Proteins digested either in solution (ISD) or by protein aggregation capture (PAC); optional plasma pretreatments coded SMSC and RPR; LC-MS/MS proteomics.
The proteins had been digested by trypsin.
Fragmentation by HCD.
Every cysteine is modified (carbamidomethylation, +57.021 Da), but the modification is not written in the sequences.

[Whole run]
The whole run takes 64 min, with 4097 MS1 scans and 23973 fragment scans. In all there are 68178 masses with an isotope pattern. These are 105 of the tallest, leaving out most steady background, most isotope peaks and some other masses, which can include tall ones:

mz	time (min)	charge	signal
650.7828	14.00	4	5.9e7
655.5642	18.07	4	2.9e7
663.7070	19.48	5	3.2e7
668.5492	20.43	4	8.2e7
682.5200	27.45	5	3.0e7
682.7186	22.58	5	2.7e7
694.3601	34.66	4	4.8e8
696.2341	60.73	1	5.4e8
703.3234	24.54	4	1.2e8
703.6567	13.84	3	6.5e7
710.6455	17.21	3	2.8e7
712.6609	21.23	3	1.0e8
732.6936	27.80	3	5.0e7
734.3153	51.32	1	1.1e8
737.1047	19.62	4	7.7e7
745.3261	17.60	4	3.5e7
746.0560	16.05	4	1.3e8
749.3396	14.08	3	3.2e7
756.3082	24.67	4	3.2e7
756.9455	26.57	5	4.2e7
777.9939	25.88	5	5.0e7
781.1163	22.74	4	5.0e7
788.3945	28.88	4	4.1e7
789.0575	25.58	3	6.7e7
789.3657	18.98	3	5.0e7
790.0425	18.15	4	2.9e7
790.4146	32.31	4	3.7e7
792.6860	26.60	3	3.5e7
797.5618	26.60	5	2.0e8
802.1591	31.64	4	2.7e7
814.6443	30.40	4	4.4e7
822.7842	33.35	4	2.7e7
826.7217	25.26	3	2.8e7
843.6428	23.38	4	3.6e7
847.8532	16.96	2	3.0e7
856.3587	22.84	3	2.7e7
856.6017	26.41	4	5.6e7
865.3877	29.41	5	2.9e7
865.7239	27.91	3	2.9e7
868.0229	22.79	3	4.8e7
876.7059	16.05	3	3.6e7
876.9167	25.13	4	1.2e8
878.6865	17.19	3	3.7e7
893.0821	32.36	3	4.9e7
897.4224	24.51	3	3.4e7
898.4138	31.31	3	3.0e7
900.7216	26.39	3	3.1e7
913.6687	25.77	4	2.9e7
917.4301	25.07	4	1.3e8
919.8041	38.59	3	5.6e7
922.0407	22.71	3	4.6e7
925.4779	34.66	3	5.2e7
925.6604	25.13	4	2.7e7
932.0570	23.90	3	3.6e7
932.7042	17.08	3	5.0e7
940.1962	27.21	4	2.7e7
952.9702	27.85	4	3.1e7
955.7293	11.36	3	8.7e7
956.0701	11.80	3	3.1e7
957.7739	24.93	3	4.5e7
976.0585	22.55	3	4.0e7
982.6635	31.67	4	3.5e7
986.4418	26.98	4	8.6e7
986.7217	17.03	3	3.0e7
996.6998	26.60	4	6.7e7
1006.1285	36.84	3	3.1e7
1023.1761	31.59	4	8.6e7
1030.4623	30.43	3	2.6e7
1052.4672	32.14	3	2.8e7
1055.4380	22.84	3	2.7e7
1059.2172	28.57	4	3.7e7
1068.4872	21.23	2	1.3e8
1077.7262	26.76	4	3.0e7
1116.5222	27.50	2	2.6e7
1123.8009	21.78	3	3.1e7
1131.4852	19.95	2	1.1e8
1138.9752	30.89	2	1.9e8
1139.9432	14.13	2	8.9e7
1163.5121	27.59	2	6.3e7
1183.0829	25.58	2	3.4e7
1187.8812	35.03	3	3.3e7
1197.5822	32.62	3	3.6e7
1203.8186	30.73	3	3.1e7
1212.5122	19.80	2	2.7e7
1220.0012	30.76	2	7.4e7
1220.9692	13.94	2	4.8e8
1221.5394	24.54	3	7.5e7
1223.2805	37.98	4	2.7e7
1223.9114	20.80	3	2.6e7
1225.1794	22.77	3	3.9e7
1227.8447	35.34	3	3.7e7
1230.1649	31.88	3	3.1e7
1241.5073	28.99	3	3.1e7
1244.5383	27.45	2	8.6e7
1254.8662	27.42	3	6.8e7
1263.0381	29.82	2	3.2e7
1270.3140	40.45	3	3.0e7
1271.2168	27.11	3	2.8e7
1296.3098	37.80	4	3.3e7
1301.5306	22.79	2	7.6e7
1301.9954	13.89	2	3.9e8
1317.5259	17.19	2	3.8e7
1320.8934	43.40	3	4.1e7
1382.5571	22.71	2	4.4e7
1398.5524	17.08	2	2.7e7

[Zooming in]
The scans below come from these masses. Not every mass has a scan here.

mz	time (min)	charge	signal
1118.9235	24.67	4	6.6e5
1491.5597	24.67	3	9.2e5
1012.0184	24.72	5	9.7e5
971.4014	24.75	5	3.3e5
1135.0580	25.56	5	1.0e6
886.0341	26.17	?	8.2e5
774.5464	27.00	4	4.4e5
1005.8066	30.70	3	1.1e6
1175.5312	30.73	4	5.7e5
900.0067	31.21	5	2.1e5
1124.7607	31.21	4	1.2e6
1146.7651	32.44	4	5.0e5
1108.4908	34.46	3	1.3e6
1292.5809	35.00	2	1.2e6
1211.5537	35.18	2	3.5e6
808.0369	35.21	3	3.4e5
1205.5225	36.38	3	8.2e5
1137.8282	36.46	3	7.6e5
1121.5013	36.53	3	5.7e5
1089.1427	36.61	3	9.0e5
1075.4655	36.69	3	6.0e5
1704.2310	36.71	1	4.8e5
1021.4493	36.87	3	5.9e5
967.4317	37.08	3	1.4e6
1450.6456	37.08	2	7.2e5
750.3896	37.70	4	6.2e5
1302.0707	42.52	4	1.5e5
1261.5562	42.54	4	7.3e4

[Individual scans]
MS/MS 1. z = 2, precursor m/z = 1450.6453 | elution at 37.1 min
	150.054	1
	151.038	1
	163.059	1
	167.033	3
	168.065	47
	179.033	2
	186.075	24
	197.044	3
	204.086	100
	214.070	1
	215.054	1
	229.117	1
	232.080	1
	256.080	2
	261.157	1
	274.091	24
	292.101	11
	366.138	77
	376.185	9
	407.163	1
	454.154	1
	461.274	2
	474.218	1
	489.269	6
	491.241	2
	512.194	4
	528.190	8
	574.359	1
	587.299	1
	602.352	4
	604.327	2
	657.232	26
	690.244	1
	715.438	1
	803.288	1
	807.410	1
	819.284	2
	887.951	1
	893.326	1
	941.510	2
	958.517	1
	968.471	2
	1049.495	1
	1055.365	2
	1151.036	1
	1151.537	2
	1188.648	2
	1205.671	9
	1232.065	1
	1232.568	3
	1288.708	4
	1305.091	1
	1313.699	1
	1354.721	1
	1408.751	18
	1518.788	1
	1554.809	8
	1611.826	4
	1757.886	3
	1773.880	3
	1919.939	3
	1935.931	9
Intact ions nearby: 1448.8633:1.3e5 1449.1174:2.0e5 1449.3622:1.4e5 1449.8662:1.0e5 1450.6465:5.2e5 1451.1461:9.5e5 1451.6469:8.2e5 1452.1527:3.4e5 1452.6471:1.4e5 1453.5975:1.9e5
Peak annotations:
168.065 ox HexNAc-2H2O
186.075 ox HexNAc-H2O
204.086 ox HexNAc
229.117 b2
261.157 int FI
274.091 ox NeuAc-H2O
292.101 ox NeuAc
366.138 ox HexHexNAc
376.185 b3
461.274 a4
474.218 y4-NH3
489.269 b4
491.241 y4
512.194 ox HexHexNAcFuc
528.190 ox Hex2HexNAc
574.359 a5
587.299 y5-NH3
602.352 b5
604.327 y5
657.232 ox HexHexNAcNeuAc
715.438 b6
958.517 b8
968.471 Y4++
1049.495 Y5++
1205.671 Y0
1408.751 Y1
1554.809 Y1+Fuc
1611.826 Y2
1757.886 Y2+Fuc
1773.880 Y3
1935.931 Y4
Top candidate: LDFIILN(HexNAc3Hex4Fuc1NeuAc1)ETK (prob. 0.90)

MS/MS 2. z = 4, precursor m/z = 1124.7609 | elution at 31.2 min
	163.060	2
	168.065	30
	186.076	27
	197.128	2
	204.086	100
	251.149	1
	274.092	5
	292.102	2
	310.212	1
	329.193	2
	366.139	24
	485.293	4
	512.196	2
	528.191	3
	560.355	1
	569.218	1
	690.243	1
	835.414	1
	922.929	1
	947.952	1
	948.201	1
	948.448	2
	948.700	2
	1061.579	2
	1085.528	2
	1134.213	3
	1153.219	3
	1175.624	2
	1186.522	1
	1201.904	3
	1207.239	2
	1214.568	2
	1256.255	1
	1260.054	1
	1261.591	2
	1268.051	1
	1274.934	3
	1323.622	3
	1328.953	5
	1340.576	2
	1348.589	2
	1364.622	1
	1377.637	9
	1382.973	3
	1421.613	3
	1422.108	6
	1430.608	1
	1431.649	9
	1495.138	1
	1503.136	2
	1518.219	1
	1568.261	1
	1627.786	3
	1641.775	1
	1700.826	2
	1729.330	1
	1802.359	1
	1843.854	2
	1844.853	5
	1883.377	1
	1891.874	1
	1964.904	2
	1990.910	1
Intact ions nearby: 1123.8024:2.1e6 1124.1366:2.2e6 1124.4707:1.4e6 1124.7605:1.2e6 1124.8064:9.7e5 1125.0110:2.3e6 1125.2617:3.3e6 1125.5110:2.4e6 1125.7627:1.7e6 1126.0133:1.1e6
Peak annotations:
168.065 ox HexNAc-2H2O
186.076 ox HexNAc-H2O
197.128 b2
204.086 ox HexNAc
251.149 int LH
310.212 b3
329.193 y3
366.139 ox HexHexNAc
485.293 y4
512.196 ox HexHexNAcFuc
528.191 ox Hex2HexNAc
560.355 b5
835.414 b7
1061.579 b9
1085.528 Y1+++
1134.213 Y1+Fuc+++
1153.219 Y2+++
1175.624 b10
1201.904 Y2+Fuc+++
1207.239 Y3+++
1627.786 Y1++
1700.826 Y1+Fuc++
1729.330 Y2++
1802.359 Y2+Fuc++
1990.910 y18
Top candidate: VPLLHCDLINPGAQNISNCTYADRPGR plus an N-glycan near 1445 Da; its composition is open (prob. 0.90)

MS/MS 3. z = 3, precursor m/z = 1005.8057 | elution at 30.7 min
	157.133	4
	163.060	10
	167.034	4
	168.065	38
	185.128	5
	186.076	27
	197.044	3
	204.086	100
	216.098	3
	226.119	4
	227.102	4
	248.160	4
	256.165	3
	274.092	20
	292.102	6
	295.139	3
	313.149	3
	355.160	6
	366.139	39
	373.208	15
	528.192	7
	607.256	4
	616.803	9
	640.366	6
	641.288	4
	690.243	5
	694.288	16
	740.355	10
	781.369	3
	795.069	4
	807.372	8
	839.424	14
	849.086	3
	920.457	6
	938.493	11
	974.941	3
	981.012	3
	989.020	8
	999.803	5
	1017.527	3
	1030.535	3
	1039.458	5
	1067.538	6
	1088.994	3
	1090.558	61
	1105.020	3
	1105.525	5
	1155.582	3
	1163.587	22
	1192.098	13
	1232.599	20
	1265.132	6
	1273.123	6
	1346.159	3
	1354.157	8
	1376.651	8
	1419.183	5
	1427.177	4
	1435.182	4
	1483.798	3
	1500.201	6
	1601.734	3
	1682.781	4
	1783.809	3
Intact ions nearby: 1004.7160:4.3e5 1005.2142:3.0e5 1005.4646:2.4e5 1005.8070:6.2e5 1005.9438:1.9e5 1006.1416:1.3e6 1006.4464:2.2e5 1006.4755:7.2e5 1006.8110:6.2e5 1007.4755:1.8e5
Peak annotations:
248.160 y2
295.139 int PSQ-H2O
313.149 int PSQ
355.160 int PQE
607.256 y5
616.803 y11++
641.288 b6
694.288 y6
740.355 b7
781.369 y15++
807.372 y7
839.424 b8
920.457 y8
938.493 b9
974.941 y20++
999.803 precursor-H2O+++
1039.458 y21++
1067.538 b10
1088.994 y22++
1232.599 y11
1376.651 y13
1783.809 b19
Top candidate: APQESQVVVEGGSGEGQGSPSQLLSDDETK (prob. 0.90)

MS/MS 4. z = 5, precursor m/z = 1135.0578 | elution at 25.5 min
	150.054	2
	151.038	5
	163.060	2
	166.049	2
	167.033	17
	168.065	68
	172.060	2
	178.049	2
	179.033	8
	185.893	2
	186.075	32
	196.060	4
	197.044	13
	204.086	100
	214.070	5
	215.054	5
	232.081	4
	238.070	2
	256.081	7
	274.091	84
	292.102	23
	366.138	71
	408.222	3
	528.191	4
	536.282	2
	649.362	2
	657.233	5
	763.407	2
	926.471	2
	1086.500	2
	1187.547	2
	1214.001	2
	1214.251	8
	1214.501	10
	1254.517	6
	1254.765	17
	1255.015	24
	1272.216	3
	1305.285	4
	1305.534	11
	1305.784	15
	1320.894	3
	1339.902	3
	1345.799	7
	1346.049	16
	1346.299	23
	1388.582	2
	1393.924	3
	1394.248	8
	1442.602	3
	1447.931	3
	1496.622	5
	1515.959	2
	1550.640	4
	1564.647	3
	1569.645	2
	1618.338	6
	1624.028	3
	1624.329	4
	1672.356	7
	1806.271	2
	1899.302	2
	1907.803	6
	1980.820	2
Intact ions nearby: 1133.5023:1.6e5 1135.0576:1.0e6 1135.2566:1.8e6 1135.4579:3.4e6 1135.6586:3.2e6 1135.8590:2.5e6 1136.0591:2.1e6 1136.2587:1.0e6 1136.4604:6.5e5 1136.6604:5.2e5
Peak annotations:
168.065 ox HexNAc-2H2O
186.075 ox HexNAc-H2O
204.086 ox HexNAc
274.091 ox NeuAc-H2O
292.102 ox NeuAc
366.138 ox HexHexNAc
408.222 y4
528.191 ox Hex2HexNAc
536.282 y5
649.362 y6
657.233 ox HexHexNAcNeuAc
763.407 y7
926.471 y8
1086.500 y9
1187.547 y10
1254.517 b20-H2O++
1320.894 Y1+Fuc+++
1339.902 Y2+++
1388.582 Y2+Fuc+++
1393.924 Y3+++
1394.248 Y3+++ iso1
1447.931 Y4+++
1806.271 Y0++
1907.803 Y1++
1980.820 Y1+Fuc++
Top candidate: SCQDINECEHRNHTCNLQQTCYNLQGGFK + an N-glycan of composition HexNAc4Hex5Fuc1NeuAc1 (+2059.735 Da) (site open) (prob. 0.90)

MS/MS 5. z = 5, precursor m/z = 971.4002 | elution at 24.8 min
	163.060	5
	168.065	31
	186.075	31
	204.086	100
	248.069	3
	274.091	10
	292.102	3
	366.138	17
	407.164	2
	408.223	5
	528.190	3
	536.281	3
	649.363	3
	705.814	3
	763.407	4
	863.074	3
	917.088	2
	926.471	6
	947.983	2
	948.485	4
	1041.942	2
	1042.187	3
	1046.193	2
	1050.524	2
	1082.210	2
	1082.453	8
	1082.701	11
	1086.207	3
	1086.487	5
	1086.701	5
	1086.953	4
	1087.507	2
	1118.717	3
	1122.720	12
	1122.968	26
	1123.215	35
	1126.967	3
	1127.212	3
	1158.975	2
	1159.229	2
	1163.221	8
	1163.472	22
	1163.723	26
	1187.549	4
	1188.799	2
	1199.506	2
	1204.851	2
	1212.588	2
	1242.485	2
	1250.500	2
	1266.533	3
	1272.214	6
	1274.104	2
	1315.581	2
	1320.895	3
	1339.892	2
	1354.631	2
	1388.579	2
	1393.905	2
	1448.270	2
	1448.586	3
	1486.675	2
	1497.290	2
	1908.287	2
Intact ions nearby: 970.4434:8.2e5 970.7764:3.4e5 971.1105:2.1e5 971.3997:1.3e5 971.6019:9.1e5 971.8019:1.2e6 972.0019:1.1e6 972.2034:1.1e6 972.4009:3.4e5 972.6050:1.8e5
Peak annotations:
168.065 ox HexNAc-2H2O
186.075 ox HexNAc-H2O
204.086 ox HexNAc
248.069 b2
366.138 ox HexHexNAc
408.223 y4
528.190 ox Hex2HexNAc
536.281 y5
649.363 y6
763.407 y7
926.471 y8
1086.207 Y4++++
1187.549 y10
1272.214 Y1+++
1320.895 Y1+Fuc+++
1339.892 Y2+++
1388.579 Y2+Fuc+++
1393.905 Y3+++
Top candidate: SCQDINECEHRNHTCNLQQTCYNLQGGFK carrying about 1241 Da of N-glycan of unsettled composition (prob. 0.90)

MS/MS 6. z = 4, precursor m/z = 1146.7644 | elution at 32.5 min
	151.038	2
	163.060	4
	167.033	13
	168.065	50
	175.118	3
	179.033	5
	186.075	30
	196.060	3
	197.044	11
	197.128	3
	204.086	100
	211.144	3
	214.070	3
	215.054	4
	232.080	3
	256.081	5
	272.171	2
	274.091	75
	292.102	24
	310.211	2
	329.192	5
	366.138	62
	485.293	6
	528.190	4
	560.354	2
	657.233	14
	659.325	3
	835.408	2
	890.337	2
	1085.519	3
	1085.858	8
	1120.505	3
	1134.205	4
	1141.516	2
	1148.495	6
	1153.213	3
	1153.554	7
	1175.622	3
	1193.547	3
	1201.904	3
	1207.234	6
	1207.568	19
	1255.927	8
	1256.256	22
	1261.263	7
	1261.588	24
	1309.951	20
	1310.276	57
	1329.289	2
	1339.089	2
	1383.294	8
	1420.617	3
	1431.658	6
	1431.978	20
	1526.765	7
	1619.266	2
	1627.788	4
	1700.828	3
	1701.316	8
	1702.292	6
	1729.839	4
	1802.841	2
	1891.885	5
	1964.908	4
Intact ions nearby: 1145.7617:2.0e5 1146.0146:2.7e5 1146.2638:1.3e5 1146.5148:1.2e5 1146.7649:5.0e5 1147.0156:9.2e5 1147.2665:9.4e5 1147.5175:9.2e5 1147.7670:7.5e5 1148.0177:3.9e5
Peak annotations:
168.065 ox HexNAc-2H2O
175.118 y1
186.075 ox HexNAc-H2O
197.128 b2
204.086 ox HexNAc
211.144 int PL
274.091 ox NeuAc-H2O
292.102 ox NeuAc
310.211 b3
329.192 y3
366.138 ox HexHexNAc
485.293 y4
528.190 ox Hex2HexNAc
560.354 b5
657.233 ox HexHexNAcNeuAc
835.408 b7
1085.519 Y1+++
1085.858 Y1+++ iso1
1134.205 Y1+Fuc+++
1153.213 Y2+++
1153.554 Y2+++ iso1
1175.622 b10
1201.904 Y2+Fuc+++
1207.234 Y3+++
1207.568 Y3+++ iso1
1627.788 Y1++
Top candidate: VPLLHCDLINPGAQNISNCTYADRPGR with an N-glycan of composition HexNAc3Hex3Fuc1NeuAc1 (+1532.550 Da); the site is not settled (prob. 0.90)

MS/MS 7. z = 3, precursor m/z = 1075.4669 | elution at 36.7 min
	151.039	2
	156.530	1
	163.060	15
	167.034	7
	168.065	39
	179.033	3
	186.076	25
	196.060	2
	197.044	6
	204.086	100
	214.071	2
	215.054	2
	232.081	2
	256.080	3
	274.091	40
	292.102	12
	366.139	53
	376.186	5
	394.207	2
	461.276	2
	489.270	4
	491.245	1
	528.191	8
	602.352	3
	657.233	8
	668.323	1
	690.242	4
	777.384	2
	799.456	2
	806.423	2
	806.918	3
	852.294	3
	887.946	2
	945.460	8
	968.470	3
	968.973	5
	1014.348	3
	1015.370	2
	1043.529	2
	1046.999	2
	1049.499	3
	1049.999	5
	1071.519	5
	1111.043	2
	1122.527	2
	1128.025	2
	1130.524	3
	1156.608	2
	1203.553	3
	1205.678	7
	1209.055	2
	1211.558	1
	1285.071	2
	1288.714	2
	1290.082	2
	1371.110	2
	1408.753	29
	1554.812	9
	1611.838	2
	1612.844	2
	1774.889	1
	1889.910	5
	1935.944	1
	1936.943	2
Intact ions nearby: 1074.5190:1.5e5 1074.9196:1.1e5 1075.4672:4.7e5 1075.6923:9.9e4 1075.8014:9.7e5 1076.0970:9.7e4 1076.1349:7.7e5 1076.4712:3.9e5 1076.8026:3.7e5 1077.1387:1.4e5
Peak annotations:
168.065 ox HexNAc-2H2O
186.076 ox HexNAc-H2O
204.086 ox HexNAc
274.091 ox NeuAc-H2O
292.102 ox NeuAc
366.139 ox HexHexNAc
376.186 b3
461.276 a4
489.270 b4
491.245 y4
528.191 ox Hex2HexNAc
602.352 b5
657.233 ox HexHexNAcNeuAc
806.423 Y2++
806.918 Y2++ iso1
968.470 Y4++
968.973 Y4++ iso1
1049.499 Y5++
1049.999 Y5++ iso1
1205.678 Y0
1408.753 Y1
1554.812 Y1+Fuc
1611.838 Y2
1612.844 Y2 iso1
1935.944 Y4
1936.943 Y4 iso1
Top candidate: LDFIILN(HexNAc3Hex6Fuc1NeuAc1)ETK (prob. 0.90)

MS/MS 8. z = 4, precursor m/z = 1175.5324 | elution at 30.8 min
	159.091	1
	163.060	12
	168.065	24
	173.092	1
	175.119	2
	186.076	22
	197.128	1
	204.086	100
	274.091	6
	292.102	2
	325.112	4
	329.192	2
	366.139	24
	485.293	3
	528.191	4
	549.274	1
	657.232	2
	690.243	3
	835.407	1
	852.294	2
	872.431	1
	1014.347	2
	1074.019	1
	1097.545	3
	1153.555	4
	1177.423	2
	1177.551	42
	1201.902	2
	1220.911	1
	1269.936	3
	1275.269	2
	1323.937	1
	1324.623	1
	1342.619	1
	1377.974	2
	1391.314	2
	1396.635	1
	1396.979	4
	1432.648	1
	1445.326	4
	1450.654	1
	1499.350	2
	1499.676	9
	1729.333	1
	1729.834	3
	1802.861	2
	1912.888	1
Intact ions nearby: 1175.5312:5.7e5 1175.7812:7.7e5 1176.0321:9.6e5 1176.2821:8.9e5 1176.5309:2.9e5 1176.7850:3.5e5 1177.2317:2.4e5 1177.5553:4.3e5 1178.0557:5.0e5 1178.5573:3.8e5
Peak annotations: nothing assigned
Top candidate: no confident match

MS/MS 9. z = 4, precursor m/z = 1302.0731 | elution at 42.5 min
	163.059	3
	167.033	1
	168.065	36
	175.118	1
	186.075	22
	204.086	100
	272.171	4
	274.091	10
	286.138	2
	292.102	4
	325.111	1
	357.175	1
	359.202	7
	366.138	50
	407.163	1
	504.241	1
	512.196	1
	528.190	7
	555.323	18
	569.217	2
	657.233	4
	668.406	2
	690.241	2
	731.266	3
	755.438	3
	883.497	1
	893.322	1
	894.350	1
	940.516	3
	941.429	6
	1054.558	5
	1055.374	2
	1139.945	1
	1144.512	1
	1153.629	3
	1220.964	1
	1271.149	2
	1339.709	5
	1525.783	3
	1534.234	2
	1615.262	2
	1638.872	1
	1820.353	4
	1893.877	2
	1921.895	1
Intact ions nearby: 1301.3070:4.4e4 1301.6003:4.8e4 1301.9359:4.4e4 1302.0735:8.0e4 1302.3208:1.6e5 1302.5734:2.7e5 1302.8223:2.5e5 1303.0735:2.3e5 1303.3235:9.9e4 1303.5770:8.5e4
Peak annotations:
168.065 ox HexNAc-2H2O
175.118 y1
186.075 ox HexNAc-H2O
204.086 ox HexNAc
272.171 y2
286.138 b3
357.175 b4
359.202 y3
366.138 ox HexHexNAc
504.241 b5
512.196 ox HexHexNAcFuc
528.190 ox Hex2HexNAc
555.323 y5
668.406 y6
755.438 y7
883.497 y8
940.516 y9
1054.558 y10
1153.629 y11
1339.709 y12
1525.783 y13
1638.872 y14
1820.353 Y1++
1921.895 Y2++
Top candidate: DAVAFTCEPEAQNTTYLWWVNGQSLPVSPR, glycosylated (about 1769 Da of glycan, composition uncertain) (prob. 0.90)

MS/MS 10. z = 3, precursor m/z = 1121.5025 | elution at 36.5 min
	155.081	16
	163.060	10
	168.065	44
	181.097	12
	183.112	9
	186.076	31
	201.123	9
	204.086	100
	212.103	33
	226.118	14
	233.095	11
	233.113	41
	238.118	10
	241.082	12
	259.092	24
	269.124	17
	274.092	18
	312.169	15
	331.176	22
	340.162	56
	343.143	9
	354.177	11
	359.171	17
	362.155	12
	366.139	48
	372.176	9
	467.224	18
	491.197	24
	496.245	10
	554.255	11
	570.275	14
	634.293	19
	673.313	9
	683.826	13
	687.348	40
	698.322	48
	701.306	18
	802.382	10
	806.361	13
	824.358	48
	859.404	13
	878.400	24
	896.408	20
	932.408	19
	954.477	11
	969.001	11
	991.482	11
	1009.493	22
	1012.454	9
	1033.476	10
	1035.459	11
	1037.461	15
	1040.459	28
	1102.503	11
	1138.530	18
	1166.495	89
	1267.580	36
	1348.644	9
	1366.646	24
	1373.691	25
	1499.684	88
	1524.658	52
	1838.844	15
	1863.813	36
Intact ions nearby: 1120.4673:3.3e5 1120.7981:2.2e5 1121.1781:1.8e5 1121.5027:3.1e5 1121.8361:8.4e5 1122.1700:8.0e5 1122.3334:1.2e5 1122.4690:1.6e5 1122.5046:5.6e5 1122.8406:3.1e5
Peak annotations:
212.103 int PGG
226.118 int GAP
233.113 y2
269.124 int PGGG
340.162 int PGGGA
343.143 int PGGM
359.171 int PGGF
362.155 y3
372.176 int IEE
467.224 int PPSGGA
491.197 y4
570.275 int PTIEE
802.382 y7
824.358 b8
859.404 y8
1033.476 y10
1035.459 b11
1102.503 b12-CH4SO
1166.495 b12
1499.684 y16
1524.658 b16
1838.844 y21
1863.813 b21
Top candidate: LYQSAGGM(ox)PGGMPGGFPGGGAPPSGGASSGPTIEEVD (prob. 0.90)

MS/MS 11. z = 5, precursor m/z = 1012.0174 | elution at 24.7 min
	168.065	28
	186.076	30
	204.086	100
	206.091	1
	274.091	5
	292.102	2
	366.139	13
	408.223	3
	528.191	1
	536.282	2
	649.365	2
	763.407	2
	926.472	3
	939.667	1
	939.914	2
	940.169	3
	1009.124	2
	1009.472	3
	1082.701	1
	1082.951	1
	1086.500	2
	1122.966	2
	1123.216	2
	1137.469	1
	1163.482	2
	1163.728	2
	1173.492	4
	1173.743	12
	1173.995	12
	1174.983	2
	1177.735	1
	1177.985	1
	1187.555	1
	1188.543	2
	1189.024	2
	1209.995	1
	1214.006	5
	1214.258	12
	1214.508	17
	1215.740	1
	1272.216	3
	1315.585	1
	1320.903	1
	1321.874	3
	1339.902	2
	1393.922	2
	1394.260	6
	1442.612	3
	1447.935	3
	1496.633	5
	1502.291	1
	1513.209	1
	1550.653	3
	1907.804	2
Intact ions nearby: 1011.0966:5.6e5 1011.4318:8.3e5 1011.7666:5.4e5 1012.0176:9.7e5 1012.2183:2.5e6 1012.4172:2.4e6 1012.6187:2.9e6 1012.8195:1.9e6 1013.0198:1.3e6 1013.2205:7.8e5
Peak annotations:
168.065 ox HexNAc-2H2O
186.076 ox HexNAc-H2O
204.086 ox HexNAc
366.139 ox HexHexNAc
408.223 y4
528.191 ox Hex2HexNAc
536.282 y5
649.365 y6
763.407 y7
926.472 y8
1086.500 y9
1187.555 y10
1339.902 Y2+++
1393.922 Y3+++
1394.260 Y3+++ iso1
1447.935 Y4+++
1907.804 Y1++
Top candidate: SCQDINECEHRNHTCNLQQTCYNLQGGFK with an N-glycan of about 1445 Da, composition not settled (prob. 0.90)

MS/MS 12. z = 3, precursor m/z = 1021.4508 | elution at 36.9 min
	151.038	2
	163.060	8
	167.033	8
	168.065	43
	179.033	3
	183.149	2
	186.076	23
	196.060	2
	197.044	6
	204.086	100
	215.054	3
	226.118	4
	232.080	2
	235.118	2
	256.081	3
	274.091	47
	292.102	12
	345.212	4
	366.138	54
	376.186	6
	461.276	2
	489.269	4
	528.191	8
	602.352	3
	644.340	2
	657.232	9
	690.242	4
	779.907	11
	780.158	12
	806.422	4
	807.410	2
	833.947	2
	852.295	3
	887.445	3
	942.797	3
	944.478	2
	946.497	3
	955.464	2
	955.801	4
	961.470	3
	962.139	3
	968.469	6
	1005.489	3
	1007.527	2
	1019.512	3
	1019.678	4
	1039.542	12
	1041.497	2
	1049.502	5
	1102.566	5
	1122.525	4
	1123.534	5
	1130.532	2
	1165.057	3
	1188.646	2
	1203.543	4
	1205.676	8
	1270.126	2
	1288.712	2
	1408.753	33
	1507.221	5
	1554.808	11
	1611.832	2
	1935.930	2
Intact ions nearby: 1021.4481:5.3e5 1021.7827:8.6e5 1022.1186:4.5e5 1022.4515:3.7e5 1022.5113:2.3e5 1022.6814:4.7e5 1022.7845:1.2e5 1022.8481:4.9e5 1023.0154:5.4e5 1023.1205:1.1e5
Peak annotations:
168.065 ox HexNAc-2H2O
186.076 ox HexNAc-H2O
204.086 ox HexNAc
274.091 ox NeuAc-H2O
292.102 ox NeuAc
366.138 ox HexHexNAc
376.186 b3
461.276 a4
489.269 b4
528.191 ox Hex2HexNAc
602.352 b5
657.232 ox HexHexNAcNeuAc
806.422 Y2++
887.445 Y3++
968.469 Y4++
1049.502 Y5++
1205.676 Y0
1408.753 Y1
1554.808 Y1+Fuc
1611.832 Y2
1935.930 Y4
Top candidate: LDFIILN(HexNAc3Hex5Fuc1NeuAc1)ETK (prob. 0.90)

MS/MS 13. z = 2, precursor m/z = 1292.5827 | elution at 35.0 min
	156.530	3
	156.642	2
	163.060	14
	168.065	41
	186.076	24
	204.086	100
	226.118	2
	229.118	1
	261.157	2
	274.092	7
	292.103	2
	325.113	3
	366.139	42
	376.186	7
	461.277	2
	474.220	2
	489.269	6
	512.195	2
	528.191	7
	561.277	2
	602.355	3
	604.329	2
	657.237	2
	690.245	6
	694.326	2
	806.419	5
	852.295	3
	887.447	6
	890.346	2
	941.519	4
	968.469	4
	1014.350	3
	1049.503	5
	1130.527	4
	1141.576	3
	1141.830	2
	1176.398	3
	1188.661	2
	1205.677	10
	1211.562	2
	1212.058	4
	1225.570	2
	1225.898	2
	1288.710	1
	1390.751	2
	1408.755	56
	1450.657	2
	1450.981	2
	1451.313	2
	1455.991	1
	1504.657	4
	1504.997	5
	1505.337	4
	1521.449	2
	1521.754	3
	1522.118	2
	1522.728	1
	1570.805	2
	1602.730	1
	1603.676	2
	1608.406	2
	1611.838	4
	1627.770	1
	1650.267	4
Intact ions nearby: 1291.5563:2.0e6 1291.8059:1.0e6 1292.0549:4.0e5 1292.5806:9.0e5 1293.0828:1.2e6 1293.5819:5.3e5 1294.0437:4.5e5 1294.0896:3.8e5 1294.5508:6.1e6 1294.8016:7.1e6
Peak annotations:
168.065 ox HexNAc-2H2O
186.076 ox HexNAc-H2O
204.086 ox HexNAc
229.118 b2
261.157 int FI
366.139 ox HexHexNAc
376.186 b3
461.277 a4
474.220 y4-NH3
489.269 b4
528.191 ox Hex2HexNAc
602.355 b5
604.329 y5
806.419 Y2++
887.447 Y3++
968.469 Y4++
1049.503 Y5++
1205.677 Y0
1408.755 Y1
1611.838 Y2
Top candidate: LDFIILNETK plus an N-glycan near 1378 Da; its composition is open (prob. 0.90)

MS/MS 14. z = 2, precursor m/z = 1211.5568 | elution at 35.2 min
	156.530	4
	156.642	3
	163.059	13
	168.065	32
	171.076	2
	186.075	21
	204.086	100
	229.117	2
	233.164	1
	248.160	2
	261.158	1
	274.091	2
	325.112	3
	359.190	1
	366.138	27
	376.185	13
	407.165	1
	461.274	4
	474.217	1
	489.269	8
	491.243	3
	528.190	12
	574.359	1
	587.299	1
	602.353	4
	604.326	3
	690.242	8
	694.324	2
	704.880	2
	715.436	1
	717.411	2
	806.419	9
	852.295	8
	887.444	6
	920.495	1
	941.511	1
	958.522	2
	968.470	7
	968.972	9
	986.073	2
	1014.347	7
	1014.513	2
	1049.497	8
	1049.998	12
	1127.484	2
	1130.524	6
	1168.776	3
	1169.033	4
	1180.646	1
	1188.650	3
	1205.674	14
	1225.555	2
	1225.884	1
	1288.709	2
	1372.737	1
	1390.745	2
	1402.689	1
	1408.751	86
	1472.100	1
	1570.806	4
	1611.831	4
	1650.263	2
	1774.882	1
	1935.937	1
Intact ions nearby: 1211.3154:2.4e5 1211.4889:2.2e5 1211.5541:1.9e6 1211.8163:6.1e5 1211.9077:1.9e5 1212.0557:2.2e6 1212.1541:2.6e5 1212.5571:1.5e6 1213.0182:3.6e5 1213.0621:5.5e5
Peak annotations:
168.065 ox HexNAc-2H2O
186.075 ox HexNAc-H2O
204.086 ox HexNAc
229.117 b2
233.164 int FI-CO
248.160 y2
261.158 int FI
359.190 y3-H2O
366.138 ox HexHexNAc
376.185 b3
461.274 a4
474.217 y4-NH3
489.269 b4
491.243 y4
528.190 ox Hex2HexNAc
574.359 a5
587.299 y5-NH3
602.353 b5
604.326 y5
704.880 Y1++
715.436 b6
717.411 y6
806.419 Y2++
887.444 Y3++
958.522 b8
968.470 Y4++
968.972 Y4++ iso1
1049.497 Y5++
1049.998 Y5++ iso1
1205.674 Y0
1408.751 Y1
1611.831 Y2
1935.937 Y4
Top candidate: LDFIILN(HexNAc2Hex5)ETK (prob. 0.90)

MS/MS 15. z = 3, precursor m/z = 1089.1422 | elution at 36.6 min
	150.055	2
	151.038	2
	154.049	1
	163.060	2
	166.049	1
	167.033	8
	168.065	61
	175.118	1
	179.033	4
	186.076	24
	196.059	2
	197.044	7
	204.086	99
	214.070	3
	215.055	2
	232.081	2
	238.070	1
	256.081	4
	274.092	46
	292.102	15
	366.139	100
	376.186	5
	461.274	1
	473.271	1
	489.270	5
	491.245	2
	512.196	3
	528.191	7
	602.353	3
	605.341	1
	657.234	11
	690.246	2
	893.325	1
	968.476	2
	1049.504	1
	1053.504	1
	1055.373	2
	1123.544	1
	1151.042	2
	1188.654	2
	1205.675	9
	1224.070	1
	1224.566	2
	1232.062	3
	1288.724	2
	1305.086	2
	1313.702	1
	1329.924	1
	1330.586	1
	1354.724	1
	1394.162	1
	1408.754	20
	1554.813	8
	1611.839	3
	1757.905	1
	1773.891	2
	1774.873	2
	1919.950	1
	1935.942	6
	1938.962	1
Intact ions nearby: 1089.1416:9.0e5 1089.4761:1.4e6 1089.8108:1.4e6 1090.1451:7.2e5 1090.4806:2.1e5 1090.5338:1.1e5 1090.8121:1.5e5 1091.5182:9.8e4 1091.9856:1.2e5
Peak annotations:
168.065 ox HexNAc-2H2O
186.076 ox HexNAc-H2O
204.086 ox HexNAc
274.092 ox NeuAc-H2O
292.102 ox NeuAc
366.139 ox HexHexNAc
376.186 b3
461.274 a4
489.270 b4
491.245 y4
512.196 ox HexHexNAcFuc
528.191 ox Hex2HexNAc
602.353 b5
657.234 ox HexHexNAcNeuAc
968.476 Y4++
1049.504 Y5++
1205.675 Y0
1408.754 Y1
1554.813 Y1+Fuc
1611.839 Y2
1757.905 Y2+Fuc
1773.891 Y3
1935.942 Y4
Top candidate: LDFIILN(HexNAc4Hex5Fuc1NeuAc1)ETK (prob. 0.90)

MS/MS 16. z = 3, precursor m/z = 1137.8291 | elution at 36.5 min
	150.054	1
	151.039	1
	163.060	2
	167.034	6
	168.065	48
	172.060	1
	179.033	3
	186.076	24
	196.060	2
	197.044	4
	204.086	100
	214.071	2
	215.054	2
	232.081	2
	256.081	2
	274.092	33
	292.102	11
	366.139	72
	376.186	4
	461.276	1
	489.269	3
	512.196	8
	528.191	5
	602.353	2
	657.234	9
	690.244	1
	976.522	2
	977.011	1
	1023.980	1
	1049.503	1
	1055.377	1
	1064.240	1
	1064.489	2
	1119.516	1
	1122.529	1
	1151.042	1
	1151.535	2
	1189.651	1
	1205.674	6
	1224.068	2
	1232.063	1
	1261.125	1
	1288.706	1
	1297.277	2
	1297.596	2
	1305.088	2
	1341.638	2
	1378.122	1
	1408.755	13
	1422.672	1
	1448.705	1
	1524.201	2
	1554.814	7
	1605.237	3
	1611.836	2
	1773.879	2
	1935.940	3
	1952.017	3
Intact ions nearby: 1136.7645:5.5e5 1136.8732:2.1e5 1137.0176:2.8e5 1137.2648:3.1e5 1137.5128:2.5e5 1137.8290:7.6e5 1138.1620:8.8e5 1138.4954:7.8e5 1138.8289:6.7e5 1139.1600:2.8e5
Peak annotations:
168.065 ox HexNAc-2H2O
186.076 ox HexNAc-H2O
204.086 ox HexNAc
274.092 ox NeuAc-H2O
292.102 ox NeuAc
366.139 ox HexHexNAc
376.186 b3
461.276 a4
489.269 b4
512.196 ox HexHexNAcFuc
528.191 ox Hex2HexNAc
602.353 b5
657.234 ox HexHexNAcNeuAc
1049.503 Y5++
1205.674 Y0
1408.755 Y1
1554.814 Y1+Fuc
1611.836 Y2
1773.879 Y3
1935.940 Y4
Top candidate: LDFIILNETK carrying about 2206 Da of N-glycan of unsettled composition (prob. 0.90)

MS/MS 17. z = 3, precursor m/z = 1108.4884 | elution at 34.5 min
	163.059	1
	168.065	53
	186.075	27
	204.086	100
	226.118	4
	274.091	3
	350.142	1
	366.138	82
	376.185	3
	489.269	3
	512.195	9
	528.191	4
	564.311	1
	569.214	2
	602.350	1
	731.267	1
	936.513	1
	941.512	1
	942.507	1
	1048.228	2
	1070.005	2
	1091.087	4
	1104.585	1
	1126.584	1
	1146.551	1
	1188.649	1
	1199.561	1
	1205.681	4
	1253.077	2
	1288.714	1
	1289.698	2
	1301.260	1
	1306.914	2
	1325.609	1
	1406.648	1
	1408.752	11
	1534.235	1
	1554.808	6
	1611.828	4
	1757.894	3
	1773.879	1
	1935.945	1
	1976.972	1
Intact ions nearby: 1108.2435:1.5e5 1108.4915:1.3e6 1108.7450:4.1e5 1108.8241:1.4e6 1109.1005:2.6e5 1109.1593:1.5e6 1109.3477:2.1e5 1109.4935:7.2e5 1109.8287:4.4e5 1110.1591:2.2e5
Peak annotations:
168.065 ox HexNAc-2H2O
186.075 ox HexNAc-H2O
204.086 ox HexNAc
366.138 ox HexHexNAc
376.185 b3
489.269 b4
512.195 ox HexHexNAcFuc
528.191 ox Hex2HexNAc
602.350 b5
941.512 b8-NH3
1205.681 Y0
1408.752 Y1
1554.808 Y1+Fuc
1611.828 Y2
1757.894 Y2+Fuc
1773.879 Y3
1935.945 Y4
Top candidate: LDFIILNETK plus an N-glycan near 2118 Da; its composition is open (prob. 0.90)

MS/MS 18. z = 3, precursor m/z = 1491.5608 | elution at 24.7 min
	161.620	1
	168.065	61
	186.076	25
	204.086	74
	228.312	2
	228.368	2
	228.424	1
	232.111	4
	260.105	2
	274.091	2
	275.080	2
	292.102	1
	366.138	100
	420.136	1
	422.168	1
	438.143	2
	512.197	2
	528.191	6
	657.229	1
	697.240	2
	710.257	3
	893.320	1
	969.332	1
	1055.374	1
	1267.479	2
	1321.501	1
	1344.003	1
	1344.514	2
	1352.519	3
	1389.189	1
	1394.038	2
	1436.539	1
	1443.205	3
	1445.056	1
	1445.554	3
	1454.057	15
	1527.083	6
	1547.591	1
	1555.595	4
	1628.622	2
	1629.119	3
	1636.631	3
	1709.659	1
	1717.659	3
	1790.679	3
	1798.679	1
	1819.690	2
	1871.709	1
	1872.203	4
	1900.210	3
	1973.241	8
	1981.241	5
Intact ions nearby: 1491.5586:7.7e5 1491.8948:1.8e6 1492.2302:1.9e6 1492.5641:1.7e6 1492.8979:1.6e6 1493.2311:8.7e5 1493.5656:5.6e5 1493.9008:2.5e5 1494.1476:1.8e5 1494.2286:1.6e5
Peak annotations:
168.065 ox HexNAc-2H2O
186.076 ox HexNAc-H2O
204.086 ox HexNAc
232.111 a2
260.105 b2
275.080 int CN
366.138 ox HexHexNAc
420.136 b3
422.168 y3
438.143 int CNY
512.197 ox HexHexNAcFuc
528.191 ox Hex2HexNAc
697.240 b5
710.257 y5
969.332 y8
1352.519 Y0++
1454.057 Y1++
1527.083 Y1+Fuc++
1555.595 Y2++
1628.622 Y2+Fuc++
1629.119 Y2+Fuc++ iso1
1636.631 Y3++
1798.679 Y5++
Top candidate: CVCNYLGTVQEHCNGSDCQCDK, glycosylated (about 1769 Da of glycan, composition uncertain) (prob. 0.90)

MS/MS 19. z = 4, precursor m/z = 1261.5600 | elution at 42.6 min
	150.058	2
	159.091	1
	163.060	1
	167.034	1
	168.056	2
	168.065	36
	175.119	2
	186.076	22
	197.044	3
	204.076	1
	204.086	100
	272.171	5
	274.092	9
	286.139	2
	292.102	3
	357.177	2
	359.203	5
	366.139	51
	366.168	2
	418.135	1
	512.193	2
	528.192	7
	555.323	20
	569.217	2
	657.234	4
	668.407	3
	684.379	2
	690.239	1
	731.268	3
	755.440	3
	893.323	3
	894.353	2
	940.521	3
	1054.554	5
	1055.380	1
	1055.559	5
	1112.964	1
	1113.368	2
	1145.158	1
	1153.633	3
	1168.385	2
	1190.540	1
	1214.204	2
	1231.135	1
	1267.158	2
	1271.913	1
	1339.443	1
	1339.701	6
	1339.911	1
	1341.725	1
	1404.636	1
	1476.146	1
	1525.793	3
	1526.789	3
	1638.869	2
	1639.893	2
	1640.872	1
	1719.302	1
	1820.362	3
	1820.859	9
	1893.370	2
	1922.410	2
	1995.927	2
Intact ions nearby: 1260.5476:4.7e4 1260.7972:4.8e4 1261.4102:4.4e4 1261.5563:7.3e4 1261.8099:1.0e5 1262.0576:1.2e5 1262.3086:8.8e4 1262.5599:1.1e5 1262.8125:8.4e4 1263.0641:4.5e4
Peak annotations:
159.091 immonium W
168.065 ox HexNAc-2H2O
175.119 y1
186.076 ox HexNAc-H2O
204.086 ox HexNAc
272.171 y2
286.139 b3
357.177 b4
359.203 y3
366.139 ox HexHexNAc
512.193 ox HexHexNAcFuc
528.192 ox Hex2HexNAc
555.323 y5
668.407 y6
755.440 y7
940.521 y9
1054.554 y10
1055.559 y10 iso1
1153.633 y11
1339.701 y12
1525.793 y13
1526.789 y13 iso1
1638.869 y14
1820.362 Y1++
1820.859 Y1++ iso1
1893.370 Y1+Fuc++
Top candidate: DAVAFTCEPEAQNTTYLWWVNGQSLPVSPR with an N-glycan of about 1607 Da, composition not settled (prob. 0.90)

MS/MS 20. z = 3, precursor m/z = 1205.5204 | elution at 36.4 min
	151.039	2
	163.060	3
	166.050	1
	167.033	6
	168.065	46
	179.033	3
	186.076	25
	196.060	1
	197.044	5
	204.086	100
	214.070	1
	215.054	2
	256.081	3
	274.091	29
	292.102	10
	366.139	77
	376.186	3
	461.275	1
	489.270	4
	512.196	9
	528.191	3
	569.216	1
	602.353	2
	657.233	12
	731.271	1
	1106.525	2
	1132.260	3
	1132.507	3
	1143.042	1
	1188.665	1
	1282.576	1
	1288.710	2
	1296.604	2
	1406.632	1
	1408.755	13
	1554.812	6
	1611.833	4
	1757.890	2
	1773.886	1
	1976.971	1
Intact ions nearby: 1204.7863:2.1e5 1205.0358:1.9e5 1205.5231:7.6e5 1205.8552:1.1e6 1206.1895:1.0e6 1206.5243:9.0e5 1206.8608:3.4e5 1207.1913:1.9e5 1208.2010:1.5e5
Peak annotations:
168.065 ox HexNAc-2H2O
186.076 ox HexNAc-H2O
204.086 ox HexNAc
274.091 ox NeuAc-H2O
292.102 ox NeuAc
366.139 ox HexHexNAc
376.186 b3
461.275 a4
489.270 b4
512.196 ox HexHexNAcFuc
528.191 ox Hex2HexNAc
602.353 b5
657.233 ox HexHexNAcNeuAc
1408.755 Y1
1554.812 Y1+Fuc
1611.833 Y2
1757.890 Y2+Fuc
1773.886 Y3
Top candidate: LDFIILNETK carrying about 2409 Da of N-glycan of unsettled composition (prob. 0.90)

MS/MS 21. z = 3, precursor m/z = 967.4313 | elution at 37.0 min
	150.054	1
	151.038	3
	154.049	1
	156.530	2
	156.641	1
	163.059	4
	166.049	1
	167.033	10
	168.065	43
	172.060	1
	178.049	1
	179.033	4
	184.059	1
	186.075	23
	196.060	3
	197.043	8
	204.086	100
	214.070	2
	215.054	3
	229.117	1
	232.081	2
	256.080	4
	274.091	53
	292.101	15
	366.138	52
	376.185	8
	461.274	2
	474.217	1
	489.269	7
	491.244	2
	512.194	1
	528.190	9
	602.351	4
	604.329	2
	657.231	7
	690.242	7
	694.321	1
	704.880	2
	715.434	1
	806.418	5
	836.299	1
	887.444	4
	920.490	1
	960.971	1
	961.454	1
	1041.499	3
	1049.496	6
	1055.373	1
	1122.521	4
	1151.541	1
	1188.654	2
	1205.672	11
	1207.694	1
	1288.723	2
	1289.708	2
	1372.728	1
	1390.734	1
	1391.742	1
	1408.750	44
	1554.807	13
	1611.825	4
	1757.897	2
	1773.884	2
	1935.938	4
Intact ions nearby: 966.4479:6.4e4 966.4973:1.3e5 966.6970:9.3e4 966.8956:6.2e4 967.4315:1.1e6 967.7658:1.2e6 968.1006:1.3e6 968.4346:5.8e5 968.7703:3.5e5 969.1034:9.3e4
Peak annotations:
168.065 ox HexNAc-2H2O
186.075 ox HexNAc-H2O
204.086 ox HexNAc
229.117 b2
274.091 ox NeuAc-H2O
292.101 ox NeuAc
366.138 ox HexHexNAc
376.185 b3
461.274 a4
474.217 y4-NH3
489.269 b4
491.244 y4
512.194 ox HexHexNAcFuc
528.190 ox Hex2HexNAc
602.351 b5
604.329 y5
657.231 ox HexHexNAcNeuAc
704.880 Y1++
715.434 b6
806.418 Y2++
887.444 Y3++
1049.496 Y5++
1205.672 Y0
1408.750 Y1
1554.807 Y1+Fuc
1611.825 Y2
1757.897 Y2+Fuc
1773.884 Y3
1935.938 Y4
Top candidate: LDFIILN(HexNAc3Hex4Fuc1NeuAc1)ETK (prob. 0.90)

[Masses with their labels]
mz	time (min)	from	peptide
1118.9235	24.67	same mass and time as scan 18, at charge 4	CVCNYLGTVQEHCNGSDCQCDK with an N-glycan of about 1769 Da, composition not settled
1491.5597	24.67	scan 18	CVCNYLGTVQEHCNGSDCQCDK plus an N-glycan near 1769 Da; its composition is open
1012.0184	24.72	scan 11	SCQDINECEHRNHTCNLQQTCYNLQGGFK, glycosylated (about 1445 Da of glycan, composition uncertain)
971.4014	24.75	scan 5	SCQDINECEHRNHTCNLQQTCYNLQGGFK plus an N-glycan near 1241 Da; its composition is open
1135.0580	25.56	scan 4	SCQDINECEHRNHTCNLQQTCYNLQGGFK, carrying an N-glycan of composition HexNAc4Hex5Fuc1NeuAc1 (+2059.735 Da) at an undetermined site
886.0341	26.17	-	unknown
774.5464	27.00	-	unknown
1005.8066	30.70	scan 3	APQESQVVVEGGSGEGQGSPSQLLSDDETK
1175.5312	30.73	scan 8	unknown
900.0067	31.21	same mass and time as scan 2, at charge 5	VPLLHCDLINPGAQNISNCTYADRPGR, glycosylated (about 1445 Da of glycan, composition uncertain)
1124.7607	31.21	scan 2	VPLLHCDLINPGAQNISNCTYADRPGR with an N-glycan of about 1445 Da, composition not settled
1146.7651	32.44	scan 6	VPLLHCDLINPGAQNISNCTYADRPGR with an N-glycan of composition HexNAc3Hex3Fuc1NeuAc1 (+1532.550 Da) (unlocalised)
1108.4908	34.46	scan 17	LDFIILNETK plus an N-glycan near 2118 Da; its composition is open
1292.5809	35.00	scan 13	LDFIILNETK with an N-glycan of about 1378 Da, composition not settled
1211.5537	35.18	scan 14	LDFIILN(HexNAc2Hex5)ETK
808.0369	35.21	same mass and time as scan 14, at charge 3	LDFIILN(HexNAc2Hex5)ETK
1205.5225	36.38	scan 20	LDFIILNETK plus an N-glycan near 2409 Da; its composition is open
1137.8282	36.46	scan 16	LDFIILNETK with an N-glycan of about 2206 Da, composition not settled
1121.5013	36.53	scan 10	LYQSAGGM(ox)PGGMPGGFPGGGAPPSGGASSGPTIEEVD
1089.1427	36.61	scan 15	LDFIILN(HexNAc4Hex5Fuc1NeuAc1)ETK
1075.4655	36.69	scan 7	LDFIILN(HexNAc3Hex6Fuc1NeuAc1)ETK
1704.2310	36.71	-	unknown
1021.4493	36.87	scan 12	LDFIILN(HexNAc3Hex5Fuc1NeuAc1)ETK
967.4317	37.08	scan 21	LDFIILN(HexNAc3Hex4Fuc1NeuAc1)ETK
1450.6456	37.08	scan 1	LDFIILN(HexNAc3Hex4Fuc1NeuAc1)ETK
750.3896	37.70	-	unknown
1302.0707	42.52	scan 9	DAVAFTCEPEAQNTTYLWWVNGQSLPVSPR, glycosylated (about 1769 Da of glycan, composition uncertain)
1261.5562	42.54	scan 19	DAVAFTCEPEAQNTTYLWWVNGQSLPVSPR, glycosylated (about 1607 Da of glycan, composition uncertain)